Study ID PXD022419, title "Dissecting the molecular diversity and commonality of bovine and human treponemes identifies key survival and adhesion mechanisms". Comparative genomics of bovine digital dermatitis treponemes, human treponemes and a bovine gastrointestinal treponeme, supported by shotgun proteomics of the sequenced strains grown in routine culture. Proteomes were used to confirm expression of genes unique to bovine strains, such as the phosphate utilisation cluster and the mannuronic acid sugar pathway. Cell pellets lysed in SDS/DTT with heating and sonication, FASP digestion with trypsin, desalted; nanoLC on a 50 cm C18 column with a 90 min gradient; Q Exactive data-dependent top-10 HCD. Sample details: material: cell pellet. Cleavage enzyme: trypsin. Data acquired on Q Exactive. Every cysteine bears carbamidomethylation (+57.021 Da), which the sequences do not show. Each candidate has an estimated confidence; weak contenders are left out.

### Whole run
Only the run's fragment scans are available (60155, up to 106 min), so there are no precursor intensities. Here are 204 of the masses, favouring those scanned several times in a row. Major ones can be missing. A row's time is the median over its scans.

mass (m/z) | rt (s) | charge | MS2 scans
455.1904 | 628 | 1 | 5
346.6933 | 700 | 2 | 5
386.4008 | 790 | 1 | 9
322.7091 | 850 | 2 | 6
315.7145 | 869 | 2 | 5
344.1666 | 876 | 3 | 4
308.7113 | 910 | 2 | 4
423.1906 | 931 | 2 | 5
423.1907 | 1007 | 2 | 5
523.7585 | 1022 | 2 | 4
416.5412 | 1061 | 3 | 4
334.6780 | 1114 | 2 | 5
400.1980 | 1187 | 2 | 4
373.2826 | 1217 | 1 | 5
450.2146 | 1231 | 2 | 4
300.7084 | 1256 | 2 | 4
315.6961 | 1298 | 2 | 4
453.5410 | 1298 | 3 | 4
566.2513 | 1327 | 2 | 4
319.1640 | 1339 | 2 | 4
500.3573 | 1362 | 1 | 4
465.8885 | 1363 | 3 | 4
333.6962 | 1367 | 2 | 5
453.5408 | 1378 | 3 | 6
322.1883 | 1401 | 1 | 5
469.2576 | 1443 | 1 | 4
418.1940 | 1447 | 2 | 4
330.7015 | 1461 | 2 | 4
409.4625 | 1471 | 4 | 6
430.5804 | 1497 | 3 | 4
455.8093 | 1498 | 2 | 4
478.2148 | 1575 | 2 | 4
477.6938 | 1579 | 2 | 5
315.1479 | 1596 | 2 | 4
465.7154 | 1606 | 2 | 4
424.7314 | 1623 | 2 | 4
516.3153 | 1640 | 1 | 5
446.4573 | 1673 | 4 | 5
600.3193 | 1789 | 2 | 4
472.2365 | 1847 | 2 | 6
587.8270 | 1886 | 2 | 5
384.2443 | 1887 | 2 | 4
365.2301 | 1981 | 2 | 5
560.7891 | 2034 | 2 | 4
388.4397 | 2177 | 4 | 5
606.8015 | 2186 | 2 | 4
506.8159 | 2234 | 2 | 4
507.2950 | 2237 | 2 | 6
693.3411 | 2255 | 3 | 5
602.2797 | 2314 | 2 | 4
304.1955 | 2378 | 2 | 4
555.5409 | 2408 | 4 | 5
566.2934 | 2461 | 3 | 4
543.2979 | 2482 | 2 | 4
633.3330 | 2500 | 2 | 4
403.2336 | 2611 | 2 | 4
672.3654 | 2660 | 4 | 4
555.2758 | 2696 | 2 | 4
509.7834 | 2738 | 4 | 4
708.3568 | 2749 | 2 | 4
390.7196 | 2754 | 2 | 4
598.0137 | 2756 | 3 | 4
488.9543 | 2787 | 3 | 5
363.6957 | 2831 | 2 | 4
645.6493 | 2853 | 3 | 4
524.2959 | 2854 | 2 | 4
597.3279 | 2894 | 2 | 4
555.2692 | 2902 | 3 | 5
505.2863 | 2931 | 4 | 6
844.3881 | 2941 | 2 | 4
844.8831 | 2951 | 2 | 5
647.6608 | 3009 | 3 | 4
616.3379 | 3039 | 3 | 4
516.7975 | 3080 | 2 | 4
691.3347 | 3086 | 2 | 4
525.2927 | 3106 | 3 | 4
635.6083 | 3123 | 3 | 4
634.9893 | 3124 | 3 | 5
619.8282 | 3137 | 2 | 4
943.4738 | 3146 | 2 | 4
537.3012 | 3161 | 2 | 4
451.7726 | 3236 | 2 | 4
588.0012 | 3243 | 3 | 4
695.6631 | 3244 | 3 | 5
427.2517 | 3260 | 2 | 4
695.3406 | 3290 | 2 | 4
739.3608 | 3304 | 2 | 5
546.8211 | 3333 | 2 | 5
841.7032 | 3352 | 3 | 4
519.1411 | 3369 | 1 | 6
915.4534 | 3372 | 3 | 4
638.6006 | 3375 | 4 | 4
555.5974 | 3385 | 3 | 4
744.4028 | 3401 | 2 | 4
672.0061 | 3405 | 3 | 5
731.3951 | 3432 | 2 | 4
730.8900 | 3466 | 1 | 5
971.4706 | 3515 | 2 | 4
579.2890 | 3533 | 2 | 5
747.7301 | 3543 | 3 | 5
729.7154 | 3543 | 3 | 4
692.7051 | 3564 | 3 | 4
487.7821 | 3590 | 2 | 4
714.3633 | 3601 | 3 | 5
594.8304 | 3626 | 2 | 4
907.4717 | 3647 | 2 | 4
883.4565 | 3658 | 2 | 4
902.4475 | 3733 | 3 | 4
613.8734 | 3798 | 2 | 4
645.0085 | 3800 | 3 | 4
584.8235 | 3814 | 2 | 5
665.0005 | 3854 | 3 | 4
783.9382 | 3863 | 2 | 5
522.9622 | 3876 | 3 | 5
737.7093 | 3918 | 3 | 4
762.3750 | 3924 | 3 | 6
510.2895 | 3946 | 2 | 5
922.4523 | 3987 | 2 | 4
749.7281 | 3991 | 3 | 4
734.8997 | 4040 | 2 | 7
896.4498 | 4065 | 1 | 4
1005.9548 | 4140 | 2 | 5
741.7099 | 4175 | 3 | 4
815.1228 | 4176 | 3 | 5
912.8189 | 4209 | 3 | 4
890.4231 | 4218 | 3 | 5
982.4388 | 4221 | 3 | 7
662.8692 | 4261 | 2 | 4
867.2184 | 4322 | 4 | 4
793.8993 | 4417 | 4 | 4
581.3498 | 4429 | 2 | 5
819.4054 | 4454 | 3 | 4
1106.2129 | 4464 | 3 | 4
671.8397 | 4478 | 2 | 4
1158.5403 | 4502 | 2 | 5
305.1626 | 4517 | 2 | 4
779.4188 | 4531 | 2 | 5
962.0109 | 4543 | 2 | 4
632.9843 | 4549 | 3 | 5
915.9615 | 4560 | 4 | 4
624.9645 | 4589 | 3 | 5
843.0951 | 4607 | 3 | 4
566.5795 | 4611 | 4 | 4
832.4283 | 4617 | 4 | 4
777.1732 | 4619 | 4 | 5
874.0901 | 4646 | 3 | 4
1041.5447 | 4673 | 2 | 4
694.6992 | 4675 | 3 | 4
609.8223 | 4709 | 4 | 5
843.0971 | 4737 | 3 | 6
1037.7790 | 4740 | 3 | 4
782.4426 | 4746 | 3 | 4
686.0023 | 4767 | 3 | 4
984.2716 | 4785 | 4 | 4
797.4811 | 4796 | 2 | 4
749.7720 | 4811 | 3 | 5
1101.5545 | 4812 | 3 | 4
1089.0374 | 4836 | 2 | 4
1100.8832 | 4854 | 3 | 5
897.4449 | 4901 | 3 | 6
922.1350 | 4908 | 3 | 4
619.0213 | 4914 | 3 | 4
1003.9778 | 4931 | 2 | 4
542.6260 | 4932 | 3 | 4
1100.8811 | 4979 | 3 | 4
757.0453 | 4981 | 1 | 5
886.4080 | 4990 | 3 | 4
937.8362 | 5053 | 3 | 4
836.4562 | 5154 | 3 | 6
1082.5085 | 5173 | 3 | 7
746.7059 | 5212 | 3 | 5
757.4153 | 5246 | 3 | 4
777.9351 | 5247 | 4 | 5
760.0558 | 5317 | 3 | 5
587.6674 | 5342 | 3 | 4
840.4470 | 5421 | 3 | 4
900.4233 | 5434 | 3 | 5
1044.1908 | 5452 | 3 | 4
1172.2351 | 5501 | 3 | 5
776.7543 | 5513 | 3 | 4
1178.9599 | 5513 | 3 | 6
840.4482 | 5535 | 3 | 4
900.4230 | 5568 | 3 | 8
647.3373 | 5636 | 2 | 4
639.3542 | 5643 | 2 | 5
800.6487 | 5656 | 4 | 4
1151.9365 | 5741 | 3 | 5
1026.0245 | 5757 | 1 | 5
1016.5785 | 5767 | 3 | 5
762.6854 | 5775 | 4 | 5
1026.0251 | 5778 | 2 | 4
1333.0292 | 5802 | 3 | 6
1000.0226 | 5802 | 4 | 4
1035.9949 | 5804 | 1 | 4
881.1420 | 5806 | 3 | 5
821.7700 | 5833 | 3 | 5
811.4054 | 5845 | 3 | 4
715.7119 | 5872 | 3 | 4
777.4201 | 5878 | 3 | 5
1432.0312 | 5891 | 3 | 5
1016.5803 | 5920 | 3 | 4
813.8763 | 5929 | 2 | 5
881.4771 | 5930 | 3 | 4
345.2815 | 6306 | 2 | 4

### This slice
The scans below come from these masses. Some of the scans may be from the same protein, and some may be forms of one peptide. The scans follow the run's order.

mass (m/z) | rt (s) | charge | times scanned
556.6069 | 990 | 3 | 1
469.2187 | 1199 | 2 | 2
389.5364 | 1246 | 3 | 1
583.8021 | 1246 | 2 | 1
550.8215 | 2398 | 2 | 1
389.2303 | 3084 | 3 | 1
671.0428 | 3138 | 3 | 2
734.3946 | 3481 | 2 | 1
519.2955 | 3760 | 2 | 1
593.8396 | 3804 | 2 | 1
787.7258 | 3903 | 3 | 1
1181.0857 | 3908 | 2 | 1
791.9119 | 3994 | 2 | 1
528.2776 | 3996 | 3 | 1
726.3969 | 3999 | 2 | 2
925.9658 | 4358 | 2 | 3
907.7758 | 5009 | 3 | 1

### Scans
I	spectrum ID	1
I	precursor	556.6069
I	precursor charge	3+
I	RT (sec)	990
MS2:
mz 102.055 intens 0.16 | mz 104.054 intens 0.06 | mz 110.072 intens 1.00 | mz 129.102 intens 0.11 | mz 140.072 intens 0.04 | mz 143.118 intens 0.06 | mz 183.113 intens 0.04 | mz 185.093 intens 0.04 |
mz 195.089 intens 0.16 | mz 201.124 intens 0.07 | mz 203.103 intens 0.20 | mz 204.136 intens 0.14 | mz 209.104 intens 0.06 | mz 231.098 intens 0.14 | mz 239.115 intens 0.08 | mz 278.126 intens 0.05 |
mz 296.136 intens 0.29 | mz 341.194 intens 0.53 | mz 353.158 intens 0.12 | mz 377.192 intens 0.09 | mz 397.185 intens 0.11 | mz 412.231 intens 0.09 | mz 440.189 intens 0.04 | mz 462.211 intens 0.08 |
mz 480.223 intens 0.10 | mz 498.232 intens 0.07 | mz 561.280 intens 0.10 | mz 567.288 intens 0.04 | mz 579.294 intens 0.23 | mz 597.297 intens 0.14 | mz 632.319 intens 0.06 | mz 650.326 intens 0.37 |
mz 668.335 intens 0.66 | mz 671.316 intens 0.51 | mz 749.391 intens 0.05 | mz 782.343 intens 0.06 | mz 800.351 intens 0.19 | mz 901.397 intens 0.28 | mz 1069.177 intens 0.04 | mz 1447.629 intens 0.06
Putative peptide: TGHTTVAVTEDGSAHGK, 0.98
What each peak is:
102.055: imm E
110.072: imm H
129.102: y1-H2O
183.113: internal TV-H2O
185.093: internal TT-H2O
195.089: internal GH
201.124: internal TV
203.103: internal TT
204.136: y2
209.104: internal AH
231.098: internal TE
239.115: internal HT
278.126: b3-H2O
296.136: b3
341.194: y3
353.158: internal GSAH
397.185: b4
412.231: y4
480.223: b5-H2O
498.232: b5
579.294: b6-H2O
597.297: b6
650.326: b7-H2O
668.335: b7
671.316: y7
749.391: b8-H2O
782.343: y8-H2O
800.351: y8
901.397: y9

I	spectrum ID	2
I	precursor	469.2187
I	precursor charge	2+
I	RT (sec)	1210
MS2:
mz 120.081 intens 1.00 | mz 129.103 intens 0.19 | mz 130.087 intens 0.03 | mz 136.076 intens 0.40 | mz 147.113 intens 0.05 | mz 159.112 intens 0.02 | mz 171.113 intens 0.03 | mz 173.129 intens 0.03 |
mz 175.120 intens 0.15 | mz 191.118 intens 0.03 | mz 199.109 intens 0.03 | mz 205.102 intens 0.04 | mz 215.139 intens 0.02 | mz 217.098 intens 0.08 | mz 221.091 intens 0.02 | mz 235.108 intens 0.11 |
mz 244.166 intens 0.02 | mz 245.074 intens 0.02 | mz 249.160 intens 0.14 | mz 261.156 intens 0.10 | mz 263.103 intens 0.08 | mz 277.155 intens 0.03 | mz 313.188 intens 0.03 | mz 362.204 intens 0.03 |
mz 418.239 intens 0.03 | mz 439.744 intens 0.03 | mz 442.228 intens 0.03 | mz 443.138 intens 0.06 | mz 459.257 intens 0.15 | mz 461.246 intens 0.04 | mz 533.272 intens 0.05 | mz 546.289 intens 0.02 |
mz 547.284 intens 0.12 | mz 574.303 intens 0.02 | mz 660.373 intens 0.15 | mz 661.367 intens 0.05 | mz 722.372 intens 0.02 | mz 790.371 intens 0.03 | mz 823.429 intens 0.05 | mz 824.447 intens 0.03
Putative peptide: FDESPTNK, 0.99
What each peak is:
120.081: imm F
129.103: y1-H2O
130.087: y1-NH3
147.113: y1
171.113: internal PT-CO
199.109: internal PT
235.108: a2
261.156: y2
263.103: b2
362.204: y3
442.228: y4-NH3
459.257: y4
546.289: y5

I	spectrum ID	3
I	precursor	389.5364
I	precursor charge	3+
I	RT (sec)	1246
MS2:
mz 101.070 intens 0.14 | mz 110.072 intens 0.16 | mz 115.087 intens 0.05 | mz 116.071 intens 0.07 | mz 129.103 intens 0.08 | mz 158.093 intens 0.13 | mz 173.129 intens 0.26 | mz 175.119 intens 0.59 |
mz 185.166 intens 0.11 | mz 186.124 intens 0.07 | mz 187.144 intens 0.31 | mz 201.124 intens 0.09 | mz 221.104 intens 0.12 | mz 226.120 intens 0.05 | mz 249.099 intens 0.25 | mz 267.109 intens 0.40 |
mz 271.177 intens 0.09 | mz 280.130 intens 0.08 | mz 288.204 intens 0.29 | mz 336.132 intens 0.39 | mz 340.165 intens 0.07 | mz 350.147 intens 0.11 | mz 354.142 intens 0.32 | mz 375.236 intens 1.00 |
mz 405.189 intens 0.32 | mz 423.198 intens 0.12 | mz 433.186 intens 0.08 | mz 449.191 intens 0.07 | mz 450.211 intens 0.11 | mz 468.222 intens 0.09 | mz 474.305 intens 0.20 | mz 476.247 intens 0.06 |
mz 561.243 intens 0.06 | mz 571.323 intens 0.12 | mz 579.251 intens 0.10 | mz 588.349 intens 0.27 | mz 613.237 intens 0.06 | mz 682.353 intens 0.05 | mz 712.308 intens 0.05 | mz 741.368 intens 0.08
Putative peptide: EHSPQNVSLR, 0.99
What each peak is:
101.070: imm Q
110.072: imm H
158.093: y1-NH3
173.129: internal SL-CO
175.119: y1
201.124: internal SL
226.120: internal PQ
249.099: b2-H2O
267.109: b2
271.177: y2-NH3
288.204: y2
336.132: b3-H2O
340.165: internal PQN
354.142: b3
375.236: y3
433.186: b4-H2O
450.211: internal HSPQ
474.305: y4
561.243: b5-H2O
571.323: y5-NH3
579.251: b5
588.349: y5

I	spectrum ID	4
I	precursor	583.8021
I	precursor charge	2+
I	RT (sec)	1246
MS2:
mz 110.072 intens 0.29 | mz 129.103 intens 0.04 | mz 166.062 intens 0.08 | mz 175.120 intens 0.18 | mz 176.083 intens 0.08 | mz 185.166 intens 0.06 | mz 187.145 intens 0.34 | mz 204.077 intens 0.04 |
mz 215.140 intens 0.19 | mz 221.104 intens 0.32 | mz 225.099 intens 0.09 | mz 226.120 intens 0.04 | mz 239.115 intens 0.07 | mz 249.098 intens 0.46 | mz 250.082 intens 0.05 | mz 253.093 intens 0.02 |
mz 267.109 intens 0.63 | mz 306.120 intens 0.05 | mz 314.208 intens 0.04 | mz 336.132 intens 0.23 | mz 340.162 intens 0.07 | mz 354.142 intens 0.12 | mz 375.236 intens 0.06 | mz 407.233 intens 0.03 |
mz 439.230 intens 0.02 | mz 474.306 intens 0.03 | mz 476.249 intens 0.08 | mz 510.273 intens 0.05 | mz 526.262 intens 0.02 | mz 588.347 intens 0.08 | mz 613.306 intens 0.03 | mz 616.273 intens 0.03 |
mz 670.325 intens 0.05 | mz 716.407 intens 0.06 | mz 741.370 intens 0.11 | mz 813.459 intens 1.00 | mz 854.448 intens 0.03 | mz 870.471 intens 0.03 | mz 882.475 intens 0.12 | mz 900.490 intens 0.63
The same neutral mass as scan 3, at another charge and at about the same time. Shared peaks include that scan's b2, b3, y1, y3, y4 and y5.
Putative peptide: EHSPQNVSLR, 0.99
What each peak is:
110.072: imm H
175.120: y1
225.099: internal HS
226.120: internal PQ
239.115: a2
249.098: b2-H2O
267.109: b2
336.132: b3-H2O
340.162: internal PQN
354.142: b3
375.236: y3
407.233: y7²⁺
439.230: internal PQNV
474.306: y4
510.273: y9-H2O²⁺
526.262: internal PQNVS
588.347: y5
716.407: y6
813.459: y7
882.475: y8-H2O
900.490: y8
Likely interfering peptide: TIVIAGHGQSGK, charge 2, m/z 584.33; its peaks: b2 215.140, b3 314.208, y5 476.249, y6 613.306, y7 670.325, y8 741.370, y9 854.448

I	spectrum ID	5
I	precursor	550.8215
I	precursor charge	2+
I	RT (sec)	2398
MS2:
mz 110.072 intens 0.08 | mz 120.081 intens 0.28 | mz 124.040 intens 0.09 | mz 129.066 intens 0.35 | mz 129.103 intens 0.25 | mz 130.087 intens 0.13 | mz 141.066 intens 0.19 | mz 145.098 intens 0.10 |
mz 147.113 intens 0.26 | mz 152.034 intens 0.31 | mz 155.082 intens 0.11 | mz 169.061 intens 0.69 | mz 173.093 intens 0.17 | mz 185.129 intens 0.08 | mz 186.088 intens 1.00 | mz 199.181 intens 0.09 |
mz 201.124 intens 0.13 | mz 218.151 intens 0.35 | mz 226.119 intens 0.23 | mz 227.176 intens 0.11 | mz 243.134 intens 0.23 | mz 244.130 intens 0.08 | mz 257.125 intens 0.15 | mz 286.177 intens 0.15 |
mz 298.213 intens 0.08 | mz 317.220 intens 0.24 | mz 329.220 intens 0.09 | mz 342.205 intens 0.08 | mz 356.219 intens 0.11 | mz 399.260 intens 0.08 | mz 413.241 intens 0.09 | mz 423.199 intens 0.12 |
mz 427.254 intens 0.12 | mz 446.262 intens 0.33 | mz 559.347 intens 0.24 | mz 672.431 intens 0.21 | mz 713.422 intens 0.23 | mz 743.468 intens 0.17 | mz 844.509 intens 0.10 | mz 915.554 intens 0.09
Putative peptide: GQATALIEVAK, 0.99
What each peak is:
129.103: y1-H2O
130.087: y1-NH3
145.098: internal AT-CO
147.113: y1
155.082: internal AT-H2O
169.061: b2-NH3
173.093: internal AT
185.129: internal AL
186.088: b2
199.181: internal LI-CO
201.124: y2-NH3
218.151: y2
226.119: internal ATA-H2O
227.176: internal LI
243.134: internal IE
244.130: internal ATA
257.125: b3
286.177: internal TAL
298.213: internal ALI
317.220: y3
342.205: internal IEV
356.219: internal LIE
399.260: internal TALI
413.241: internal IEVA
427.254: internal ALIE
446.262: y4
559.347: y5
672.431: y6
743.468: y7
844.509: y8
915.554: y9

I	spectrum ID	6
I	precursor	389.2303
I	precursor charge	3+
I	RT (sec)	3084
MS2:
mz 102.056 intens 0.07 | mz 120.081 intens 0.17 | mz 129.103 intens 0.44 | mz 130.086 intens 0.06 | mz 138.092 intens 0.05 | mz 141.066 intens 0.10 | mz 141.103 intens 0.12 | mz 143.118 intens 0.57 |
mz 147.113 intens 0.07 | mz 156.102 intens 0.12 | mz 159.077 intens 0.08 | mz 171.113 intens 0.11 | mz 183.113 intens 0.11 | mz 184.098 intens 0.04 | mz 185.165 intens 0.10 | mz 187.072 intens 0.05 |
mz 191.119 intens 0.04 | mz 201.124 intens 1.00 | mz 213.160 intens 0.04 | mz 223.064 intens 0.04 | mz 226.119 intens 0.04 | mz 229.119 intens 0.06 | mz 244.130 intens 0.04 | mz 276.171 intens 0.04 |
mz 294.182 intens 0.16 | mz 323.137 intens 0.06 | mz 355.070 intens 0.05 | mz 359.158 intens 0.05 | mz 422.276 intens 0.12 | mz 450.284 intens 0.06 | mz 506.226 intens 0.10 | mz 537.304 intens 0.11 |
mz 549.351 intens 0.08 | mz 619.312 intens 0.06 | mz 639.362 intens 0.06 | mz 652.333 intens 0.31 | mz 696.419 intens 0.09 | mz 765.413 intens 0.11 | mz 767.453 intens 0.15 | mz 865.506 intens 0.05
Putative peptide: GELVAFVFRK, 0.95
What each peak is:
102.056: imm E
120.081: imm F
129.103: y1-H2O
130.086: y1-NH3
147.113: y1
159.077: a2
187.072: b2
450.284: y3
549.351: y4
696.419: y5
767.453: y6

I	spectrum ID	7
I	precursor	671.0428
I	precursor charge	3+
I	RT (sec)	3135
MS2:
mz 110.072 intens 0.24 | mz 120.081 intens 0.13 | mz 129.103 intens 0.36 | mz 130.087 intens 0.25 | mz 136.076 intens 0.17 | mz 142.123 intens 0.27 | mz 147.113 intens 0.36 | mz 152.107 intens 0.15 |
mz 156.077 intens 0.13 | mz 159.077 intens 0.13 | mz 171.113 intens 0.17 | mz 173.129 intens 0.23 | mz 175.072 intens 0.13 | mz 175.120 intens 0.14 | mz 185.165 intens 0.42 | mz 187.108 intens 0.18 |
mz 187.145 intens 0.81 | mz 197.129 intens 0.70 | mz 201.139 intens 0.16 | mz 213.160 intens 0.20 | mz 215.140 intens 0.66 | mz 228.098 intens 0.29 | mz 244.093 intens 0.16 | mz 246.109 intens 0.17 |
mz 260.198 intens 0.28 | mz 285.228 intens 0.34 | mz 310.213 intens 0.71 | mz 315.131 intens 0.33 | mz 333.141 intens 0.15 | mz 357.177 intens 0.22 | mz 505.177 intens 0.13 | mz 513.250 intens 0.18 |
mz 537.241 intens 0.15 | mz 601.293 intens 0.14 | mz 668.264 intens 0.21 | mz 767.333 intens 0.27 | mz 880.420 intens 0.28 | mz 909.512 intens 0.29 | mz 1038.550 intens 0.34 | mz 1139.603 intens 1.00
Putative peptide: LTLVSSASITEGGAHDVILK, 0.90
What each peak is:
110.072: imm H
129.103: y1-H2O
130.087: y1-NH3
147.113: y1
159.077: internal SA
175.072: internal SS
185.165: internal LV-CO
187.108: internal VS
187.145: y3²⁺
197.129: b2-H2O
213.160: internal LV
215.140: b2
228.098: internal SSA-H2O
244.093: internal EGG
246.109: internal SSA
260.198: y2
310.213: b3-H2O
315.131: internal EGGA
333.141: internal SSAS
909.512: y9
1038.550: y10
1139.603: y11

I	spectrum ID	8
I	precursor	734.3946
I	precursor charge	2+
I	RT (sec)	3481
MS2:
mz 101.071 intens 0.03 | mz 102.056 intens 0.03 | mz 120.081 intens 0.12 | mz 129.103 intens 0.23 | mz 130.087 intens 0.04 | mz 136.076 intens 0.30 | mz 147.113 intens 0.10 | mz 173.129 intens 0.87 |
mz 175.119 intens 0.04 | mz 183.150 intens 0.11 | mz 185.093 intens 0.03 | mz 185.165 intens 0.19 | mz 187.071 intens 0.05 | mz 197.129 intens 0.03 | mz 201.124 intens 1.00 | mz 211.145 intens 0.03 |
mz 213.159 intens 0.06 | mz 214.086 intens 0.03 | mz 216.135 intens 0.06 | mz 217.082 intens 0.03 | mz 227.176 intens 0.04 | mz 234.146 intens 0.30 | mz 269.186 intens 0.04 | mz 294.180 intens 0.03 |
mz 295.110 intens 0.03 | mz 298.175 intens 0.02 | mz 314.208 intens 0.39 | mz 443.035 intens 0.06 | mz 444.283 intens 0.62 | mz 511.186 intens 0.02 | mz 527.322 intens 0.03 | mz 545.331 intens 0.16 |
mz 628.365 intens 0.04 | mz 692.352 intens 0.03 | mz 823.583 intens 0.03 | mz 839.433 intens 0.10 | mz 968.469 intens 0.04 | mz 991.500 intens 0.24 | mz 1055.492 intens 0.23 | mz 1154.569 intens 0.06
Putative peptide: SLLVSEFM(ox)TPISK, 0.99
What each peak is:
102.056: imm E
120.081: imm F
129.103: y1-H2O
130.087: y1-NH3
147.113: y1
173.129: a2
183.150: internal PI-CO
185.165: internal LV-CO
201.124: b2
211.145: internal PI
213.159: internal LV
216.135: y2-H2O
217.082: internal SE
227.176: internal LL
234.146: y2
295.110: internal FM(ox)
298.175: internal PIS
314.208: b3
444.283: y4
511.186: internal SEFM(ox)
527.322: y5-H2O
545.331: y5
628.365: y6-CH4SO
692.352: y6
839.433: y7
968.469: y8
1055.492: y9
1154.569: y10

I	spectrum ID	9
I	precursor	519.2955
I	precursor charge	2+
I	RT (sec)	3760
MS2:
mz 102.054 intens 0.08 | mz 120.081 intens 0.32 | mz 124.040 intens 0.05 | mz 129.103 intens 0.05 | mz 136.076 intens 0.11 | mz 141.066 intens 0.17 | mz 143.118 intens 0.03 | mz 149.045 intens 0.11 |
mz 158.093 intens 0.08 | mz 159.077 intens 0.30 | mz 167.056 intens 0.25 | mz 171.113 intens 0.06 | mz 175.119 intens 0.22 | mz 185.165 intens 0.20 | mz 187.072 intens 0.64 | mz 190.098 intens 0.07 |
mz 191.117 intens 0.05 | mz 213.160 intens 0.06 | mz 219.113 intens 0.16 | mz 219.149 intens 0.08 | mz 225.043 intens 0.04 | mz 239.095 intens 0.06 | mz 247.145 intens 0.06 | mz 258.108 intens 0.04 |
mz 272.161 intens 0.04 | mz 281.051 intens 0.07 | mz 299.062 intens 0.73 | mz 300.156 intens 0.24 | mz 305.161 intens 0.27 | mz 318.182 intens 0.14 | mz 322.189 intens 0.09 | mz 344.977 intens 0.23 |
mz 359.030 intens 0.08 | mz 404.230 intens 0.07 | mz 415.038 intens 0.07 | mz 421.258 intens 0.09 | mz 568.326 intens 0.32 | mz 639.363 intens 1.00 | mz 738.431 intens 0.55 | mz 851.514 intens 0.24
Against scan 6, this peptide measures about 128.09 Da lighter. Recurring here: that scan's b2. Moved by the same mass: that scan's y3 to 322.189 (y2 here), y4 to 421.258 (y3 here), y5 to 568.326 (y4 here), y6 to 639.363 (y5 here).
Putative peptide: GELVAFVFR, 0.99
What each peak is:
102.054: imm E
120.081: imm F
143.118: internal VA-CO
158.093: y1-NH3
159.077: a2
171.113: internal VA
175.119: y1
185.165: internal LV-CO
187.072: b2
191.117: internal AF-CO
213.160: internal LV
219.113: internal AF
219.149: internal FV-CO
247.145: internal FV
272.161: a3
300.156: b3
305.161: y2-NH3
318.182: internal VAF
322.189: y2
404.230: y3-NH3
421.258: y3
568.326: y4
639.363: y5
738.431: y6
851.514: y7

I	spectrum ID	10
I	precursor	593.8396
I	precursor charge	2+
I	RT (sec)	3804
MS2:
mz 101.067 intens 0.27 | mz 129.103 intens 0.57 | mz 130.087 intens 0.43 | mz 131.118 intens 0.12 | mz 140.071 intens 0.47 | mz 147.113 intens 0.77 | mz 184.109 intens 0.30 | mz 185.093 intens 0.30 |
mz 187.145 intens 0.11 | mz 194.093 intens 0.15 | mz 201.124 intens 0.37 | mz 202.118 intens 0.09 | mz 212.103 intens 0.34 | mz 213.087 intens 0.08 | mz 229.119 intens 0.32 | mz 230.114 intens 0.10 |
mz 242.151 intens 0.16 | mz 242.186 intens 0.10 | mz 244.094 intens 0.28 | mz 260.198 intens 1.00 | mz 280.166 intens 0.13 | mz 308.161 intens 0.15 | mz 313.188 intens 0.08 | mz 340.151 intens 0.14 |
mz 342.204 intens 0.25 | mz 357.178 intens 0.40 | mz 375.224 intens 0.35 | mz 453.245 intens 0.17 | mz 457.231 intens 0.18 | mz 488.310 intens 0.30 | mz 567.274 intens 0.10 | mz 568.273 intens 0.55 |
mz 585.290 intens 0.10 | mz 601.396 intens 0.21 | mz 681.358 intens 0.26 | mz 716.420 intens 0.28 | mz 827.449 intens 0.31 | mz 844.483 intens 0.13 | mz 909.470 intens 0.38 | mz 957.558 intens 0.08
Putative peptide: QTLQDILDLK, 0.99
What each peak is:
129.103: y1-H2O
130.087: y1-NH3
147.113: y1
201.124: internal DI-CO
202.118: a2
212.103: b2-H2O
213.087: b2-NH3
229.119: internal DI
230.114: b2
242.151: internal LQ
242.186: y2-H2O
244.094: internal QD
260.198: y2
342.204: internal DIL
357.178: internal LQD
375.224: y3
453.245: b4-H2O
457.231: internal DILD
488.310: y4
568.273: b5-H2O
601.396: y5
681.358: b6-H2O
716.420: y6
827.449: y7-NH3
844.483: y7
909.470: b8-H2O
957.558: y8

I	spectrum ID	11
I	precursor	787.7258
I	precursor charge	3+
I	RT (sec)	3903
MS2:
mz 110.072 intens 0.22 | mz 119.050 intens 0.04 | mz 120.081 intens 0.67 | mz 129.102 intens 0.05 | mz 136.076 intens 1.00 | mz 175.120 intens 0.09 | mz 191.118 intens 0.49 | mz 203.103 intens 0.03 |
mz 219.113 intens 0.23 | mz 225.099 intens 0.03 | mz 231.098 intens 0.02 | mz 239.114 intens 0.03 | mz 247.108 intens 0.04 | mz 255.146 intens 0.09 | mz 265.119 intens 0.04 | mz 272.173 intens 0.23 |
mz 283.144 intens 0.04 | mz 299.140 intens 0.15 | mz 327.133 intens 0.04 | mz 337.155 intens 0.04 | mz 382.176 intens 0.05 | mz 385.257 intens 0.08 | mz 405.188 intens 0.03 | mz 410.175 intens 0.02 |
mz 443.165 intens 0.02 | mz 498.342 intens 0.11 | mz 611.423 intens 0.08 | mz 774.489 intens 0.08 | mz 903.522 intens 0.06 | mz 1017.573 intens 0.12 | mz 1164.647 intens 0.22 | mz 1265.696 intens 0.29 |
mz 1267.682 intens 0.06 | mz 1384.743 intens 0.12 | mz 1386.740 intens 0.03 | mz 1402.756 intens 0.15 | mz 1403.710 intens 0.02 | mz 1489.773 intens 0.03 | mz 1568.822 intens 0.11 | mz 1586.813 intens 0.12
Putative peptide: AFYYTEPSHTFNEYLLIPR, 0.99
What each peak is:
110.072: imm H
120.081: imm F
136.076: imm Y
175.120: y1
191.118: a2
203.103: internal TE-CO
219.113: b2
225.099: internal SH
231.098: internal TE
239.114: internal HT
247.108: internal YT-H2O
255.146: y2-NH3
265.119: internal YT
272.173: y2
299.140: internal YY-CO
327.133: internal YY
382.176: b3
385.257: y3
498.342: y4
611.423: y5
774.489: y6
903.522: y7
1017.573: y8
1164.647: y9
1265.696: y10
1384.743: y11-H2O
1402.756: y11
1489.773: y12
1568.822: y13-H2O
1586.813: y13

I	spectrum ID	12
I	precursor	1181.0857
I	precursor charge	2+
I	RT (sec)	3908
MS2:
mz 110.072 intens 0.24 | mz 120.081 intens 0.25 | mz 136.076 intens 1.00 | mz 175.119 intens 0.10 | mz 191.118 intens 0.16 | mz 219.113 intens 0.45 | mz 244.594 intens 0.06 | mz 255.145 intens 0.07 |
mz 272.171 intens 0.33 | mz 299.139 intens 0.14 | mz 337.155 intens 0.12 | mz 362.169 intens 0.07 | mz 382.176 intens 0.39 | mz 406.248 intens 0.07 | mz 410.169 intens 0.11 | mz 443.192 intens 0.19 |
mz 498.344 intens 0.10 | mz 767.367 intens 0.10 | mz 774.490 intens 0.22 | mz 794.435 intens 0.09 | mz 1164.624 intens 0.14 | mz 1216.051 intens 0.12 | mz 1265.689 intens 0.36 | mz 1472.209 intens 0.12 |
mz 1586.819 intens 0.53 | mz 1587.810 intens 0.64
Same neutral mass as scan 11, at another charge and at about the same time. The peaks in common include scan 11's b3, y1, y2, y4, y6, y9, y10 and y13.
Putative peptide: AFYYTEPSHTFNEYLLIPR, 0.99
What each peak is:
110.072: imm H
120.081: imm F
136.076: imm Y
175.119: y1
191.118: a2
219.113: b2
255.145: y2-NH3
272.171: y2
382.176: b3
498.344: y4
774.490: y6
1164.624: y9
1265.689: y10
1586.819: y13
1587.810: y13+i

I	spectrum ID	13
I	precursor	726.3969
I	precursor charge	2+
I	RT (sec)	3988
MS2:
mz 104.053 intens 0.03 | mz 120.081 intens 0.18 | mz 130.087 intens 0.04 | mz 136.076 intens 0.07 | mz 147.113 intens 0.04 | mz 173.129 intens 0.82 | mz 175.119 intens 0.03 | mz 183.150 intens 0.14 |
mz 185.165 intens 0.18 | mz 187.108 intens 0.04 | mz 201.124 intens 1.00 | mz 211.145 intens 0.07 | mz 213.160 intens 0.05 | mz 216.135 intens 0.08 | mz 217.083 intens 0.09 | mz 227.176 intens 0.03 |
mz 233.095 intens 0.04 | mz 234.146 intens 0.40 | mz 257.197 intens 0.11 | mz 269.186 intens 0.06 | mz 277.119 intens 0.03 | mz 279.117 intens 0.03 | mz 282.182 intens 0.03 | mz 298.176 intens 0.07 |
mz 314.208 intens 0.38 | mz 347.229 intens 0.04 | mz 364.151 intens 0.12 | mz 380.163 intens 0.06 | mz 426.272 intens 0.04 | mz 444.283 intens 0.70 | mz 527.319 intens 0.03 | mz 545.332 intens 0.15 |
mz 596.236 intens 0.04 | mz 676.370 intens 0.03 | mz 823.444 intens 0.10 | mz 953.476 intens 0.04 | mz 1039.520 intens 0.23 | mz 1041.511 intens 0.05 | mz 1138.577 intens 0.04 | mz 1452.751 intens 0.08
Against scan 8, this peptide measures about 16.00 Da lighter. Shared peaks include scan 8's b2, b3, y1, y2, y4 and y5. Shifted by that mass: that scan's y6 to 676.370, y7 to 823.444, y9 to 1039.520, y10 to 1138.577.
Putative peptide: SLLVSEFMTPISK, 0.99
What each peak is:
104.053: imm M
120.081: imm F
130.087: y1-NH3
147.113: y1
173.129: a2
183.150: internal PI-CO
185.165: internal LV-CO
187.108: internal VS
201.124: b2
211.145: internal PI
213.160: internal LV
216.135: y2-H2O
217.083: internal SE
227.176: internal LL
233.095: internal MT
234.146: y2
277.119: internal EF
279.117: internal FM
298.176: internal PIS
314.208: b3
347.229: y3
364.151: internal SEF
380.163: internal FMT
426.272: y4-H2O
444.283: y4
527.319: y5-H2O
545.332: y5
676.370: y6
823.444: y7
1039.520: y9
1138.577: y10

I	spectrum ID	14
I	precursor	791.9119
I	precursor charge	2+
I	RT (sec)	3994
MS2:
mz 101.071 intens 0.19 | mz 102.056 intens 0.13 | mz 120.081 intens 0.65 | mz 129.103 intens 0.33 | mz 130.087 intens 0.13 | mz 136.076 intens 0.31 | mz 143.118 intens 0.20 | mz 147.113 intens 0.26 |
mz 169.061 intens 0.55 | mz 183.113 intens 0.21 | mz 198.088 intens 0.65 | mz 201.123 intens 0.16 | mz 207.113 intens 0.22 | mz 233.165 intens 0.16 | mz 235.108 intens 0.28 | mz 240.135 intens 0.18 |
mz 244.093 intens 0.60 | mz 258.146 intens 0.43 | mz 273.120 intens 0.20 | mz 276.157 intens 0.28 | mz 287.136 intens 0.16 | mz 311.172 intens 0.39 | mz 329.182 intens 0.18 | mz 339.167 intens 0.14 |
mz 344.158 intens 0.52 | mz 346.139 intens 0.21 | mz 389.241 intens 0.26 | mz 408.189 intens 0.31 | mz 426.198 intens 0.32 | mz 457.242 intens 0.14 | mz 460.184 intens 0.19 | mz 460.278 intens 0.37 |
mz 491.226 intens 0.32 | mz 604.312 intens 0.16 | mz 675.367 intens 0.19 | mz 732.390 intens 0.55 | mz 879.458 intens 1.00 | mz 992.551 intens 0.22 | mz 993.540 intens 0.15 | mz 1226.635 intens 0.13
Putative peptide: EGGLSFIFGSQAIEK, 0.99
What each peak is:
101.071: imm Q
102.056: a1
120.081: imm F
129.103: y1-H2O
130.087: y1-NH3
147.113: y1
169.061: b2-H2O
183.113: internal LS-H2O
201.123: internal LS
207.113: internal SF-CO
235.108: internal SF
244.093: b3
258.146: y2-H2O
273.120: internal GSQ
276.157: y2
287.136: internal SQA
339.167: b4-H2O
344.158: internal GSQA
389.241: y3
426.198: b5-H2O
460.278: y4
675.367: y6
732.390: y7
879.458: y8
992.551: y9
1226.635: y11

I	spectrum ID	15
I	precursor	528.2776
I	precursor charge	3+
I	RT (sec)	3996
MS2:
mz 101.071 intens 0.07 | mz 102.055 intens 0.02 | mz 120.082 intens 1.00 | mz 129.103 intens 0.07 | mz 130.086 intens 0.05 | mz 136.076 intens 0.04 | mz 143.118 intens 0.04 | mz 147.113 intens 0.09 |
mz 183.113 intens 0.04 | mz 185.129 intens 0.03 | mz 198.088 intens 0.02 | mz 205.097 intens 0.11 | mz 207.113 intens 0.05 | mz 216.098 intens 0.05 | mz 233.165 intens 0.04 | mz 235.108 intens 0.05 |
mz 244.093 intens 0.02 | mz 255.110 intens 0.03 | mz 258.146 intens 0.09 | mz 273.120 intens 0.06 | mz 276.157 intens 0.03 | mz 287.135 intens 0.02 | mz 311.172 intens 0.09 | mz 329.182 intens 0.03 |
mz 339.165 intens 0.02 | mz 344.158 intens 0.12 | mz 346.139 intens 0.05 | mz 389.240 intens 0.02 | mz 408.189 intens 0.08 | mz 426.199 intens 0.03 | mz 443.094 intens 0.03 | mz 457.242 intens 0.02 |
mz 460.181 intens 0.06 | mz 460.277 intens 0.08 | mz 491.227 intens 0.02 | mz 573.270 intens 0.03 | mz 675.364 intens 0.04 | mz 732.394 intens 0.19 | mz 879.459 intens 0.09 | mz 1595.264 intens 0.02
The same neutral mass as scan 14, at another charge and at about the same time. Shared peaks include scan 14's b3, y1, y2, y3, y4, y6, y7 and y8.
Putative peptide: EGGLSFIFGSQAIEK, 0.99
What each peak is:
101.071: imm Q
102.055: a1
120.082: imm F
129.103: y1-H2O
130.086: y1-NH3
147.113: y1
185.129: internal AI
205.097: internal FG
207.113: internal SF-CO
216.098: a3
235.108: internal SF
244.093: b3
255.110: internal GSQ-H2O
258.146: y2-H2O
273.120: internal GSQ
276.157: y2
287.135: internal SQA
329.182: y6-H2O²⁺
339.165: b4-H2O
344.158: internal GSQA
389.240: y3
426.199: b5-H2O
460.277: y4
573.270: b6-H2O
675.364: y6
732.394: y7
879.459: y8

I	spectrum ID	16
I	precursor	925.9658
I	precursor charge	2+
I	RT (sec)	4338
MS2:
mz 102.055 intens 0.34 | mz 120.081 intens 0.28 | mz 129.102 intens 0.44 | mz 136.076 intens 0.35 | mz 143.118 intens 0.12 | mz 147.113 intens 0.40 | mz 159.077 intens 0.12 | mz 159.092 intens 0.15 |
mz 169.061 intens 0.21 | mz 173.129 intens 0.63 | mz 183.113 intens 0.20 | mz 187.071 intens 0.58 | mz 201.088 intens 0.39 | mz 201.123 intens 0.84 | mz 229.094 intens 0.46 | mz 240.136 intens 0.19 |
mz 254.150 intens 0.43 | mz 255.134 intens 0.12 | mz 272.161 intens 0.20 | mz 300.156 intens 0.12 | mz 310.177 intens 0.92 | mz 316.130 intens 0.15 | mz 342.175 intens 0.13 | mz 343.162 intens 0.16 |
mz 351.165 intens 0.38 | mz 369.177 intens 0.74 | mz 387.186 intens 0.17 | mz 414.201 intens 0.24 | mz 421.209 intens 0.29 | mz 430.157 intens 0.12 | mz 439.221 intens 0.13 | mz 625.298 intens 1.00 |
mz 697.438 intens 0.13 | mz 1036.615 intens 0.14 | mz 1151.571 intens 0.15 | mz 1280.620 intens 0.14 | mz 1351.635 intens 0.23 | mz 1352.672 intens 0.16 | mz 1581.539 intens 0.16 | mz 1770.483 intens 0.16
Putative peptide: EGISLAEANDLIWEYK, 0.99
What each peak is:
102.055: a1
129.102: y1-H2O
136.076: imm Y
147.113: y1
159.077: a2
159.092: imm W
169.061: b2-H2O
173.129: internal IS-CO
183.113: internal IS-H2O
187.071: b2
201.088: internal AE
201.123: internal IS
272.161: a3
300.156: b3
310.177: y2
316.130: internal WE
343.162: internal NDL
369.177: b4-H2O
387.186: b4
414.201: internal ANDL
421.209: y3-H2O
430.157: internal EAND
439.221: y3
625.298: y4
1151.571: y9
1280.620: y10
1351.635: y11

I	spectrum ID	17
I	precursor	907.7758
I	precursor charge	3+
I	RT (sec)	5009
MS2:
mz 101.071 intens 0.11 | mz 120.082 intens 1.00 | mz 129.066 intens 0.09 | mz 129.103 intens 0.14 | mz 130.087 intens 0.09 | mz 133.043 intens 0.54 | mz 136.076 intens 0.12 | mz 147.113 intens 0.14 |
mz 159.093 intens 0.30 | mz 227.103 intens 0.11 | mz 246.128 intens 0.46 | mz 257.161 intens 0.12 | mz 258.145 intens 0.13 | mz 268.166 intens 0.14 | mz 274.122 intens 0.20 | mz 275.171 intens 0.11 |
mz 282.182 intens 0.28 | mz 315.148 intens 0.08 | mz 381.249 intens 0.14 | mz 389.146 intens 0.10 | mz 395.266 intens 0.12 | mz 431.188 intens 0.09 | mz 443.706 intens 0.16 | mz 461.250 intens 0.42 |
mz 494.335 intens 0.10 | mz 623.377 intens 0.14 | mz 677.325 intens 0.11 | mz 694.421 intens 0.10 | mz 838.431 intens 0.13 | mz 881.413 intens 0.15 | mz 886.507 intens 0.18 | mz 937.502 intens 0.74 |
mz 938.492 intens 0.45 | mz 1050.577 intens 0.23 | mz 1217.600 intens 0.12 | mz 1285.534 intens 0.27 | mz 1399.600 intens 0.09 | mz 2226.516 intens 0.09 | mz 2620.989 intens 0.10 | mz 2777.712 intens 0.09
Putative peptide: VPALIEAGADILCIDSSDGFSEWQK, 0.99
What each peak is:
101.071: imm Q
120.082: imm F
129.066: internal AG
129.103: y1-H2O
130.087: y1-NH3
133.043: imm C(cam)
147.113: y1
159.093: imm W
246.128: internal LC-CO
257.161: y2-H2O
258.145: y2-NH3
268.166: b3
274.122: internal LC
275.171: y2
282.182: internal PAL
315.148: internal WQ
381.249: b4
389.146: internal CID
395.266: internal PALI
461.250: y3
494.335: b5
623.377: b6
677.325: y5
694.421: b7
881.413: y7
937.502: b10
1050.577: b11
1285.534: y11

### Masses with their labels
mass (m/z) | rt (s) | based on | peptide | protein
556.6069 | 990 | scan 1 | TGHTTVAVTEDGSAHGK | IMP dehydrogenase (A0A0B7H1R5)
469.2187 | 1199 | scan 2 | FDESPTNK | IMP dehydrogenase (A0A0B7H1R5)
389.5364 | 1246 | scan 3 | EHSPQNVSLR | IMP dehydrogenase (A0A0B7H1R5)
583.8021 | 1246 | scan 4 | EHSPQNVSLR | IMP dehydrogenase (A0A0B7H1R5)
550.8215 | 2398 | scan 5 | GQATALIEVAK | IMP dehydrogenase (A0A0B7H1R5)
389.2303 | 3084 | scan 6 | GELVAFVFRK | IMP dehydrogenase (A0A0B7H1R5)
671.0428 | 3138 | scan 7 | LTLVSSASITEGGAHDVILK | IMP dehydrogenase (A0A0B7H1R5)
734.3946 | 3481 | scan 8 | SLLVSEFM(ox)TPISK | IMP dehydrogenase (A0A0B7H1R5)
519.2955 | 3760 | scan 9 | GELVAFVFR | IMP dehydrogenase (A0A0B7H1R5)
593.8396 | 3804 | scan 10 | QTLQDILDLK | IMP dehydrogenase (A0A0B7H1R5)
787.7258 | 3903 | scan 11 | AFYYTEPSHTFNEYLLIPR | IMP dehydrogenase (A0A0B7H1R5)
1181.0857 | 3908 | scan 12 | AFYYTEPSHTFNEYLLIPR | IMP dehydrogenase (A0A0B7H1R5)
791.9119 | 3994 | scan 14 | EGGLSFIFGSQAIEK | IMP dehydrogenase (A0A0B7H1R5)
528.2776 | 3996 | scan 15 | EGGLSFIFGSQAIEK | IMP dehydrogenase (A0A0B7H1R5)
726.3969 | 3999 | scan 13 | SLLVSEFMTPISK | IMP dehydrogenase (A0A0B7H1R5)
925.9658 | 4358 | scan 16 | EGISLAEANDLIWEYK | IMP dehydrogenase (A0A0B7H1R5)
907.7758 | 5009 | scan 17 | VPALIEAGADILCIDSSDGFSEWQK | IMP dehydrogenase (A0A0B7H1R5)

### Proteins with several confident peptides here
- Scans 1, 2, 3, 4, 5, 6, 7, 8, 9, 10, 11, 12, 13, 14, 15, 16 and 17: 13 peptides of IMP dehydrogenase (FUT82_03890, A0A0B7H1R5, Treponema phagedenis). These scans cover residues 2-20, 25-34, 74-88, 114-123, 126-142, 160-172, 178-193, 204-213, 247-271, 330-340, 387-394 and 475-494 of its 501 residues.